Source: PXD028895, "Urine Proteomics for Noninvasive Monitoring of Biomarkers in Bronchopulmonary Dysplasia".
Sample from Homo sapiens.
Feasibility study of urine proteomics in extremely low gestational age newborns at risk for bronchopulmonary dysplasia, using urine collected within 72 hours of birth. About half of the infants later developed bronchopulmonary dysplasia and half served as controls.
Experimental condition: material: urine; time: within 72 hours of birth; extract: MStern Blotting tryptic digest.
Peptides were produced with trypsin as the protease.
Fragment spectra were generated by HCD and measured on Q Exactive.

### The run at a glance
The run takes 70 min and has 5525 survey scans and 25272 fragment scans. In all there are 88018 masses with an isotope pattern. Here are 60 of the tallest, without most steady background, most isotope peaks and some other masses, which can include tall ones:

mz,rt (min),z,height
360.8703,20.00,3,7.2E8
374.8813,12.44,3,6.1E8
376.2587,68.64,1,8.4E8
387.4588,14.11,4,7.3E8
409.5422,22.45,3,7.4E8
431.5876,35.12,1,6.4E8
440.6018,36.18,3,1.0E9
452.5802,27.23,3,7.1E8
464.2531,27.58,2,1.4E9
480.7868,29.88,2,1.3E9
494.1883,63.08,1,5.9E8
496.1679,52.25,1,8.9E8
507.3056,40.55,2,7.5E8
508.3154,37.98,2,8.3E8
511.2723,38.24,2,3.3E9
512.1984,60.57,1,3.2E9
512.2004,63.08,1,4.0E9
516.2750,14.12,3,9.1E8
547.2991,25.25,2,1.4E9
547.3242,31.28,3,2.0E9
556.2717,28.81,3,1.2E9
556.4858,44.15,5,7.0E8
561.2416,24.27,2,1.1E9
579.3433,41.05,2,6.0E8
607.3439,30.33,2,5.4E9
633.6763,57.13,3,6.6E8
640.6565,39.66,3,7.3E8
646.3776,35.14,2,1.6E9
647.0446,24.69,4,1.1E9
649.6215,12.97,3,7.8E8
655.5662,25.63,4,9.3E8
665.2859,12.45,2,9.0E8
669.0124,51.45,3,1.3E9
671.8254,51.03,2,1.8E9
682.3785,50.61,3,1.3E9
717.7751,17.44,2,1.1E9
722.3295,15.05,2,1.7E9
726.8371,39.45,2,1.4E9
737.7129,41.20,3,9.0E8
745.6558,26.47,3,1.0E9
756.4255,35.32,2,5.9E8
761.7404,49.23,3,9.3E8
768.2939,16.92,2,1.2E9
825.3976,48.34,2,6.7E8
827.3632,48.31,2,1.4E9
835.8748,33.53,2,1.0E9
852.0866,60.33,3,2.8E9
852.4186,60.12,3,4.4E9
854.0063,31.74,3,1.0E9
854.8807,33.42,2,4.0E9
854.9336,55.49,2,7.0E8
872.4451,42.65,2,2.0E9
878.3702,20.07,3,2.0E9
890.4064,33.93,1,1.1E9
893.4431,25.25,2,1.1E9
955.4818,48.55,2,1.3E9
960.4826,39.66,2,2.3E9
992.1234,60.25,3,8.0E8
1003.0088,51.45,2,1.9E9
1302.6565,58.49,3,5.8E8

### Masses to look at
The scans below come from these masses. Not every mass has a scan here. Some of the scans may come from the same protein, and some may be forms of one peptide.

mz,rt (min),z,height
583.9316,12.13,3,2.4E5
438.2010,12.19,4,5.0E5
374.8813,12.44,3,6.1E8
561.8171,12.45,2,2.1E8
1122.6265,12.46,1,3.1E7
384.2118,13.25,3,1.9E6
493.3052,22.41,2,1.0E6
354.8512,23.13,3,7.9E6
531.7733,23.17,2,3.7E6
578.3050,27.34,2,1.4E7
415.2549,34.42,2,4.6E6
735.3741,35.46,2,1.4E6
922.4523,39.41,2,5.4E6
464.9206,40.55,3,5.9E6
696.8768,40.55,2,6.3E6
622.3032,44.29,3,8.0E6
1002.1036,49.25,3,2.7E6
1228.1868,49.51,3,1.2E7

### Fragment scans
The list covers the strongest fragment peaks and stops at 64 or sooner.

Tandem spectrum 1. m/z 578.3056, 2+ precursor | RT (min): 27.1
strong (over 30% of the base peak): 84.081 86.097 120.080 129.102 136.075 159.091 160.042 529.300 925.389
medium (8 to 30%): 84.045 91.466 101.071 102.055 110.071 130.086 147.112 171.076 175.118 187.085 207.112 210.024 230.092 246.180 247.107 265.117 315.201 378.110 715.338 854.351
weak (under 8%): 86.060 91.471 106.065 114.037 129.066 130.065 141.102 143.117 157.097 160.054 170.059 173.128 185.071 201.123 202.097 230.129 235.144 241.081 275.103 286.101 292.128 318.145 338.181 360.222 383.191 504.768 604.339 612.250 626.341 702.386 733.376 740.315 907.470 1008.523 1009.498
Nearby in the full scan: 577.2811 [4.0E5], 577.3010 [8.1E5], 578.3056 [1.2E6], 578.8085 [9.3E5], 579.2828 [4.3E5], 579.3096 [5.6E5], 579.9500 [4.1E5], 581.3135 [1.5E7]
Best hit: no reliable match

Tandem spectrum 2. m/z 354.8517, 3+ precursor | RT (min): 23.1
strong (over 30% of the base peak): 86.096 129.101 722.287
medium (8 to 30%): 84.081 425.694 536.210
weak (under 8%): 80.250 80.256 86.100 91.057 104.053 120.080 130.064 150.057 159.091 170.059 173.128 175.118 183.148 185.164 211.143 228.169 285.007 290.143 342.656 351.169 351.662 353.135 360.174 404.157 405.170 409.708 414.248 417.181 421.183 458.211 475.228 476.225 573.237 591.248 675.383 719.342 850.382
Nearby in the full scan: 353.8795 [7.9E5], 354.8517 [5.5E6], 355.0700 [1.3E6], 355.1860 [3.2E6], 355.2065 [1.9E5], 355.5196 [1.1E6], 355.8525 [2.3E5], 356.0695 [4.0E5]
Best hit: IVKWDRDM (confidence 0.99)
Annotation: [(150.057, "y1+ +M"), (421.183, "y3+ +RD"), (536.210, "y4+ +D"), (722.287, "y5+ +W"), (850.382, "y6+ +K"), (425.694, "y6++"), (475.228, "y7++ +V"), (404.157, "y3-NH3+"), (353.135, "y5-NH3++"), (417.181, "y6-NH3++"), (185.164, "a2+"), (228.169, "internal VK"), (414.248, "internal VKW"), (458.211, "internal WDR"), (573.237, "internal WDRD"), (84.081, "K-NH3 immonium"), (86.096, "L/I immonium"), (104.053, "M immonium"), (159.091, "W immonium")]

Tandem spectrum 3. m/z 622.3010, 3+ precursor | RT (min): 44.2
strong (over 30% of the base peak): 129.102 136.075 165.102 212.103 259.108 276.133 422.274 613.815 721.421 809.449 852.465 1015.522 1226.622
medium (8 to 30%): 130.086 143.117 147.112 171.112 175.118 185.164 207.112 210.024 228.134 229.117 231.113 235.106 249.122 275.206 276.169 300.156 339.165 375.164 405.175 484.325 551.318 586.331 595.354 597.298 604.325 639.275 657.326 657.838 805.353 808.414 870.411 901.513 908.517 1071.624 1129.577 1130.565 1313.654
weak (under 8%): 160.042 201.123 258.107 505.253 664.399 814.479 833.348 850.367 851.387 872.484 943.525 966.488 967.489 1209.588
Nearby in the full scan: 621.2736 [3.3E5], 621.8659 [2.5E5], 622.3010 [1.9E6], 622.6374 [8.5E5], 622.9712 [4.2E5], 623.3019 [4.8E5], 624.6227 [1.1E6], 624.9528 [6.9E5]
Best hit: FQEFSPNYMGLEFKK (confidence 0.99)
Annotation: [(147.112, "y1+ +K"), (275.206, "y2+ +K"), (422.274, "y3+ +F"), (551.318, "y4+ +E"), (664.399, "y5+ +L"), (721.421, "y6+ +G"), (852.465, "y7+ +M"), (1015.522, "y8+ +Y"), (1129.577, "y9+ +N"), (1226.622, "y10+ +P"), (613.815, "y10++"), (1313.654, "y11+ +S"), (657.326, "y11++"), (276.133, "b2+ +FQ"), (405.175, "b3+ +E"), (639.275, "b5+ +FS"), (850.367, "b7+ +PN"), (129.102, "y1-H2O+"), (130.086, "y1-NH3+"), (1209.588, "y10-NH3+"), (259.108, "b2-NH3+"), (833.348, "b7-NH3+"), (851.387, "b14-NH3++"), (143.117, "internal GL-CO"), (171.112, "internal GL"), (207.112, "internal FS-CO"), (212.103, "internal PN"), (235.106, "internal FS"), (258.107, "internal QE"), (276.169, "internal FK"), (300.156, "internal GLE"), (375.164, "internal PNY"), (136.075, "Y immonium")]

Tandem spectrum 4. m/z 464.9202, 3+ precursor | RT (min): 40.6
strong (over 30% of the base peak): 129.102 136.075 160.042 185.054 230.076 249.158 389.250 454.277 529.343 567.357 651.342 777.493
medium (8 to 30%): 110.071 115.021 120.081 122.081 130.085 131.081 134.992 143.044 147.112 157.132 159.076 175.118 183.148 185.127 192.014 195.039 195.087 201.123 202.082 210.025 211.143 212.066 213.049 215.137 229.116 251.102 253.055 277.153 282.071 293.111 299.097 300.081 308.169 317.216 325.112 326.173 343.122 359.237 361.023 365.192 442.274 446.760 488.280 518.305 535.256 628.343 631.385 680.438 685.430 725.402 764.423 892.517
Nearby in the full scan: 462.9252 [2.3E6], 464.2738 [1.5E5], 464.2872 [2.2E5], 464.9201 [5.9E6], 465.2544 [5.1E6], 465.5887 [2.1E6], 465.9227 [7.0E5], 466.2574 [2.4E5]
Best hit: DNSALDPIIHGLK (confidence 0.99)
Annotation: [(147.112, "y1+ +K"), (317.216, "y3+ +GL"), (454.277, "y4+ +H"), (567.357, "y5+ +I"), (680.438, "y6+ +I"), (777.493, "y7+ +P"), (389.250, "y7++"), (892.517, "y8+ +D"), (446.760, "y8++"), (230.076, "b2+ +DN"), (129.102, "y1-H2O+"), (130.085, "y1-NH3+"), (212.066, "b2-H2O+"), (213.049, "b2-NH3+"), (299.097, "b3-H2O+"), (300.081, "b3-NH3+"), (202.082, "a2+"), (308.169, "internal IHG"), (518.305, "internal PIIHG"), (631.385, "internal PIIHGL"), (110.071, "H immonium")]

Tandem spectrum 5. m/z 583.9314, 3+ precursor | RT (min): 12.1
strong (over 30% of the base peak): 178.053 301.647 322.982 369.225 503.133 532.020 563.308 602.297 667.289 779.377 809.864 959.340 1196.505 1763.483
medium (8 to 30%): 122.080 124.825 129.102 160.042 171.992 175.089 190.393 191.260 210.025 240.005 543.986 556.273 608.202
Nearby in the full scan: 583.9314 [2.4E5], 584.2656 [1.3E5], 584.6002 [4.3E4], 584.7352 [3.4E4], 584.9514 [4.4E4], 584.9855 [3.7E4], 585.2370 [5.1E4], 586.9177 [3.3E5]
Best hit: MATLHC(+57.02)QESEGHPRP (confidence 0.90)
Annotation: [(369.225, "y3+ +PRP"), (563.308, "y5+ +GH"), (779.377, "y7+ +SE"), (1196.505, "y10+ +C(+57.02)QE"), (667.289, "y11++ +H"), (809.864, "y14++ +ATL"), (175.089, "a2+")]

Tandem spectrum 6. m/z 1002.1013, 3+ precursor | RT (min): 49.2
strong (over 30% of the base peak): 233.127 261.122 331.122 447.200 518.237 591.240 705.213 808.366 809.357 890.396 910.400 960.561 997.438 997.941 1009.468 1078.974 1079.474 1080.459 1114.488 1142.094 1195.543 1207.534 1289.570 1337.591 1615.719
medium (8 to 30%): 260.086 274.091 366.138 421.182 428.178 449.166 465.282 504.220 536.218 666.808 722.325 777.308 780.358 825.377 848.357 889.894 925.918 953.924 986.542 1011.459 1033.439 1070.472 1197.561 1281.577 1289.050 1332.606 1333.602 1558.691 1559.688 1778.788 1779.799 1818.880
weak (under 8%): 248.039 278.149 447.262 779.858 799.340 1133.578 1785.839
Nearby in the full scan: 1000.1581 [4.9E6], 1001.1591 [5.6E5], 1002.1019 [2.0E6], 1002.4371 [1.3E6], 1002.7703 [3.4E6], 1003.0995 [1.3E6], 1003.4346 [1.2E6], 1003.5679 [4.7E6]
Best hit: ASGDPYWAYSGAYGPEHWVTSSVSC(+57.02)GGR (confidence 0.99)
Annotation: [(536.218, "y5+"), (722.325, "y7+ +SV"), (809.357, "y8+ +S"), (910.400, "y9+ +T"), (1009.468, "y10+ +V"), (1195.543, "y11+ +W"), (1332.606, "y12+ +H"), (666.808, "y12++"), (1558.691, "y14+ +PE"), (779.858, "y14++"), (1615.719, "y15+ +G"), (808.366, "y15++"), (1778.788, "y16+ +Y"), (889.894, "y16++"), (953.924, "y18++ +GA"), (997.438, "y19++ +S"), (1078.974, "y20++ +Y"), (1114.488, "y21++ +A"), (1207.534, "y22++ +W"), (1289.050, "y23++ +Y"), (1337.591, "y24++ +P"), (331.122, "b4+"), (428.178, "b5+ +P"), (591.240, "b6+ +Y"), (777.308, "b7+ +W"), (848.357, "b8+ +A"), (447.200, "y9-NH3++"), (1070.472, "y20-NH3++"), (1080.459, "b10-H2O+"), (233.127, "internal PY-CO"), (260.086, "internal SGD"), (261.122, "internal PY"), (421.182, "internal YWA"), (518.237, "internal PYWA"), (890.396, "y16++ M+1"), (997.941, "y19++ M+1"), (1079.474, "y20++ M+1"), (1559.688, "y14+ M+1"), (1779.799, "y16+ M+1")]

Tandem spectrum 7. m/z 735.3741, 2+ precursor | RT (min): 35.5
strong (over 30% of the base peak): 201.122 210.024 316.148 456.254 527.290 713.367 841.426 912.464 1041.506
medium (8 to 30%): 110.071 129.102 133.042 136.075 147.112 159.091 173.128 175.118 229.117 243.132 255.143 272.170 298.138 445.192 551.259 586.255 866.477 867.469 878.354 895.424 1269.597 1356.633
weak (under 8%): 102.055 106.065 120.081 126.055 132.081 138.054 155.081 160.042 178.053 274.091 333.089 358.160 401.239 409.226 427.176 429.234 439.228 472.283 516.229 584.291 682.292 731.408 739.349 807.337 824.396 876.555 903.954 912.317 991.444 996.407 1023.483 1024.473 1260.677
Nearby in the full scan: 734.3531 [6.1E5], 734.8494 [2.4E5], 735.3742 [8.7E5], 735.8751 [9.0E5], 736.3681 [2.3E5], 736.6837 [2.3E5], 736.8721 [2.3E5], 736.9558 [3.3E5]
Best hit: LSDLEAQWAPSPR (confidence 0.99)
Annotation: [(175.118, "y1+ +R"), (272.170, "y2+ +P"), (456.254, "y4+ +PS"), (527.290, "y5+ +A"), (713.367, "y6+ +W"), (841.426, "y7+ +Q"), (912.464, "y8+ +A"), (1041.506, "y9+ +E"), (201.122, "b2+ +LS"), (316.148, "b3+ +D"), (429.234, "b4+ +L"), (255.143, "y2-NH3+"), (439.228, "y4-NH3+"), (824.396, "y7-NH3+"), (1024.473, "y9-NH3+"), (298.138, "b3-H2O+"), (173.128, "a2+"), (401.239, "a4+"), (229.117, "internal DL"), (243.132, "internal LE"), (358.160, "internal DLE"), (445.192, "internal SDLE"), (102.055, "E immonium"), (159.091, "W immonium")]

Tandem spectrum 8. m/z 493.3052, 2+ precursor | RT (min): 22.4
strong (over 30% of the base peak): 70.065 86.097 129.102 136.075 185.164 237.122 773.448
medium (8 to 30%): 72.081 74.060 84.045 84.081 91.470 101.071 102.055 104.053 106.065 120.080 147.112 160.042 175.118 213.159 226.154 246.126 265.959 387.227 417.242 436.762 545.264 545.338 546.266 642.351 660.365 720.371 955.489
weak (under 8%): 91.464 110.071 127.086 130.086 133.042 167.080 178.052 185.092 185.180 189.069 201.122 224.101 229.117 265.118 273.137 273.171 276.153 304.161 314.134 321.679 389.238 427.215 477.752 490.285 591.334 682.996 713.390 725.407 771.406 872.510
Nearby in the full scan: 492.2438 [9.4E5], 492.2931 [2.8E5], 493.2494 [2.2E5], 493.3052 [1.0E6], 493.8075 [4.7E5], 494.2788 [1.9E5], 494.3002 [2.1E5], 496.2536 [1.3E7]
Best hit: IVLDKLER (confidence 0.99)
Annotation: [(175.118, "y1+ +R"), (304.161, "y2+ +E"), (417.242, "y3+ +L"), (545.338, "y4+ +K"), (273.171, "y4++"), (660.365, "y5+ +D"), (773.448, "y6+ +L"), (387.227, "y6++"), (872.510, "y7+ +V"), (436.762, "y7++"), (213.159, "b2+ +IV"), (642.351, "y5-H2O+"), (321.679, "y5-H2O++"), (185.164, "a2+"), (201.122, "internal LD-CO"), (229.117, "internal LD"), (72.081, "V immonium"), (84.045, "E-H2O immonium"), (84.081, "K-NH3 immonium"), (86.097, "L/I immonium"), (102.055, "E immonium")]

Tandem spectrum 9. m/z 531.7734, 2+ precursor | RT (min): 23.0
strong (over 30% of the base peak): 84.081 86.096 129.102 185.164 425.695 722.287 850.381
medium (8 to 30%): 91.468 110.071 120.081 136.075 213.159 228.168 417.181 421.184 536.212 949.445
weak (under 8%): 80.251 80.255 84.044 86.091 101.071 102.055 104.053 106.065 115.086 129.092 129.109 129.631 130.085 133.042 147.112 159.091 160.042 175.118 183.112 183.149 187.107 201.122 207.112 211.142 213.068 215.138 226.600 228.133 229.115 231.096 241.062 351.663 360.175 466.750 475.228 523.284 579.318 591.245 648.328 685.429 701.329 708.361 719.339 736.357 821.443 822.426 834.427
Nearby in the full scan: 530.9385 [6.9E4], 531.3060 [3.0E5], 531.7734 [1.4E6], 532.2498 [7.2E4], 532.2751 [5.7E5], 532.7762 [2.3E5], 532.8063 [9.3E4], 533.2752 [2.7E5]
Same neutral mass as scan 2, at another charge and at about the same time. Recurring here: that scan's y3+, y4+, y5+, y6+, y6++ and y7++.
Best hit: IVKWDRDM (confidence 0.99)
Annotation: [(421.184, "y3+ +RDM"), (536.212, "y4+ +D"), (722.287, "y5+ +W"), (850.381, "y6+ +K"), (425.695, "y6++"), (949.445, "y7+ +V"), (475.228, "y7++"), (213.159, "b2+ +IV"), (417.181, "y6-NH3++"), (185.164, "a2+"), (228.168, "internal VK"), (84.081, "K-NH3 immonium"), (86.096, "L/I immonium"), (104.053, "M immonium"), (159.091, "W immonium")]

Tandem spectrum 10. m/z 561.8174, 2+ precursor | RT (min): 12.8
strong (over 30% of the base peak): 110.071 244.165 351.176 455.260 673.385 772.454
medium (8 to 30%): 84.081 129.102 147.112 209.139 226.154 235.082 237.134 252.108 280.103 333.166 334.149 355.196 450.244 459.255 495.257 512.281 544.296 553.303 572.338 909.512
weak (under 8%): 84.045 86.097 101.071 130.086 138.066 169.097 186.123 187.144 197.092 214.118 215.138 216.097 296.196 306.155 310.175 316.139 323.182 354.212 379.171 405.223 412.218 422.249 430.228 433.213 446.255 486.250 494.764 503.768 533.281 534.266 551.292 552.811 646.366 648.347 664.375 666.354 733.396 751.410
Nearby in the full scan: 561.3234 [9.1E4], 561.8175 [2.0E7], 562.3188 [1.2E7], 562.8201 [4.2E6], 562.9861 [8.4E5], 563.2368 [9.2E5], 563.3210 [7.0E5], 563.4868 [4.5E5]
Best hit: VNHVTLSQPK (confidence 0.99)
Annotation: [(147.112, "y1+ +K"), (244.165, "y2+ +P"), (459.255, "y4+ +SQ"), (572.338, "y5+ +L"), (673.385, "y6+ +T"), (772.454, "y7+ +V"), (909.512, "y8+ +H"), (455.260, "y8++"), (512.281, "y9++ +N"), (214.118, "b2+ +VN"), (351.176, "b3+ +H"), (450.244, "b4+ +V"), (551.292, "b5+ +T"), (664.375, "b6+ +L"), (751.410, "b7+ +S"), (129.102, "y1-H2O+"), (130.086, "y1-NH3+"), (226.154, "y2-H2O+"), (354.212, "y3-H2O+"), (355.196, "y3-NH3+"), (446.255, "y8-H2O++"), (503.768, "y9-NH3++"), (197.092, "b2-NH3+"), (333.166, "b3-H2O+"), (334.149, "b3-NH3+"), (533.281, "b5-H2O+"), (534.266, "b5-NH3+"), (646.366, "b6-H2O+"), (733.396, "b7-H2O+"), (186.123, "a2+"), (323.182, "a3+"), (422.249, "a4+"), (552.811, "parent-H2O++"), (553.303, "parent-NH3++"), (187.144, "internal TL-CO"), (209.139, "internal HV-CO"), (215.138, "internal TL"), (216.097, "internal SQ"), (237.134, "internal HV"), (252.108, "internal NH"), (430.228, "internal TLSQ"), (84.045, "Q-NH3 immonium"), (84.081, "K-NH3 immonium"), (86.097, "L/I immonium"), (101.071, "Q immonium"), (110.071, "H immonium")]

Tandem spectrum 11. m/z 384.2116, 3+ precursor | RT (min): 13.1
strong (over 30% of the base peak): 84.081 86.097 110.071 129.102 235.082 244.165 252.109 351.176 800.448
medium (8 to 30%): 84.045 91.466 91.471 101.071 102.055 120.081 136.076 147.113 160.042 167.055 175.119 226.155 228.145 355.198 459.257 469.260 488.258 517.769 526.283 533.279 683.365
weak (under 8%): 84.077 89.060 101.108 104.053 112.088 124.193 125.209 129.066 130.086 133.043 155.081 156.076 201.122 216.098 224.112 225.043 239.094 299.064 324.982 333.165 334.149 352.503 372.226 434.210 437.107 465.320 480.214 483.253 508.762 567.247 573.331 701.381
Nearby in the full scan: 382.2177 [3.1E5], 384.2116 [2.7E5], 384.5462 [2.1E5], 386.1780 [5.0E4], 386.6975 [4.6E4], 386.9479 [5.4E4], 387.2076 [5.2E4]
Compared with scan 10, the neutral mass is about 27.99 Da heavier. The peaks in common include scan 10's b3+, y1+, y2+ and y4+. Shifted by that mass, divided by the ion's charge: scan 10's y6+ to 701.381, y7+ to 800.448, y8++ to 469.260, y9++ to 526.283.
Best hit: VNHVT(+27.99)LSQPK (confidence 0.70); or VNHVTLS(+27.99)QPK (confidence 0.05)
Positional isomers that this scan does not fully resolve.
Annotation, assuming the first: [(147.113, "y1+ +K"), (244.165, "y2+ +P"), (372.226, "y3+ +Q"), (459.257, "y4+ +S"), (701.381, "y6+ +T(+27.99)L"), (800.448, "y7+ +V"), (469.260, "y8++ +H"), (526.283, "y9++ +N"), (351.176, "b3+ +VNH"), (129.102, "y1-H2O+"), (130.086, "y1-NH3+"), (226.155, "y2-H2O+"), (355.198, "y3-NH3+"), (683.365, "y6-H2O+"), (517.769, "y9-NH3++"), (333.165, "b3-H2O+"), (334.149, "b3-NH3+"), (201.122, "internal LS"), (216.098, "internal SQ"), (224.112, "internal NH-CO"), (252.109, "internal NH"), (84.045, "Q-NH3 immonium"), (84.081, "K-NH3 immonium"), (86.097, "L/I immonium"), (101.071, "Q immonium"), (101.108, "K immonium"), (110.071, "H immonium")]

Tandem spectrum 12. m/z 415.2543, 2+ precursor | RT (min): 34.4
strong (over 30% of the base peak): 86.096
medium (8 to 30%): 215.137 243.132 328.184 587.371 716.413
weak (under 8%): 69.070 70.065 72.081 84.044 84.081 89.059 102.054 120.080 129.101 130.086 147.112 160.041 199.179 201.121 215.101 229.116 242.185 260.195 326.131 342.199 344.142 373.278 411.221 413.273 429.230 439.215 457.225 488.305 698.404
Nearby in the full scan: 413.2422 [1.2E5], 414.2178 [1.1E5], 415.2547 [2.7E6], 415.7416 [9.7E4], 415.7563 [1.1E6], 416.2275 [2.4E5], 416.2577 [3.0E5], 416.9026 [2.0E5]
Best hit: IEVDLLK (confidence 0.99)
Annotation: [(147.112, "y1+ +K"), (260.195, "y2+ +L"), (373.278, "y3+ +L"), (488.305, "y4+ +D"), (587.371, "y5+ +V"), (716.413, "y6+ +E"), (243.132, "b2+ +IE"), (342.199, "b3+ +V"), (457.225, "b4+ +D"), (129.101, "y1-H2O+"), (130.086, "y1-NH3+"), (242.185, "y2-H2O+"), (698.404, "y6-H2O+"), (439.215, "b4-H2O+"), (215.137, "a2+"), (429.230, "a4+"), (201.121, "internal EV-CO"), (215.101, "internal VD"), (229.116, "internal EV"), (326.131, "internal EVD-H2O"), (328.184, "internal VDL"), (344.142, "internal EVD"), (72.081, "V immonium"), (84.044, "E-H2O immonium"), (84.081, "K-NH3 immonium"), (86.096, "L/I immonium"), (102.054, "E immonium")]

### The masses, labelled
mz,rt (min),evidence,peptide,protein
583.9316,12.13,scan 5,MATLHC(+57.02)QESEGHPRP,JAM3
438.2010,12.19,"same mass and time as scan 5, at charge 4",MATLHC(+57.02)QESEGHPRP,JAM3
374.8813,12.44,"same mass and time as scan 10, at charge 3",VNHVTLSQPK,B2M
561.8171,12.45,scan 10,VNHVTLSQPK,B2M
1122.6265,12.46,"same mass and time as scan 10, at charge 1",VNHVTLSQPK,B2M
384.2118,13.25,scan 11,VNHVT(+27.99)LSQPK (uncertain),"B2M, if the peptide is right"
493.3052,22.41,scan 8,IVLDKLER,GCHFR
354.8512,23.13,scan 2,IVKWDRDM,B2M
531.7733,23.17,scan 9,IVKWDRDM,B2M
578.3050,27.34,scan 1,unknown,-
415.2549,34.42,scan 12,IEVDLLK,B2M (or a close relative)
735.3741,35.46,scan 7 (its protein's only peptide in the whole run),LSDLEAQWAPSPR,GUCA2B (rests on one peptide)
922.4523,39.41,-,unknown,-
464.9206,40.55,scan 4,DNSALDPIIHGLK,PTPRG
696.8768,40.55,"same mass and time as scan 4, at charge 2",DNSALDPIIHGLK,PTPRG
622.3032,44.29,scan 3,FQEFSPNYMGLEFKK,EFNB1
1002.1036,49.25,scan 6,ASGDPYWAYSGAYGPEHWVTSSVSC(+57.02)GGR,PTPRG
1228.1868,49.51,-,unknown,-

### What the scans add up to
- Scans 2, 9, 10 and 12: 3 peptides of Beta-2-microglobulin (B2M, P61769). These scans cover residues 55-61 and 102-119 of its 119 residues. 1 of the peptides could also come from a close relative. Scan 11 may belong here too.
- Scans 4 and 6: 2 peptides of Receptor-type tyrosine-protein phosphatase gamma (PTPRG, P23470). These scans cover residues 54-81 and 210-222 of its 1445 residues.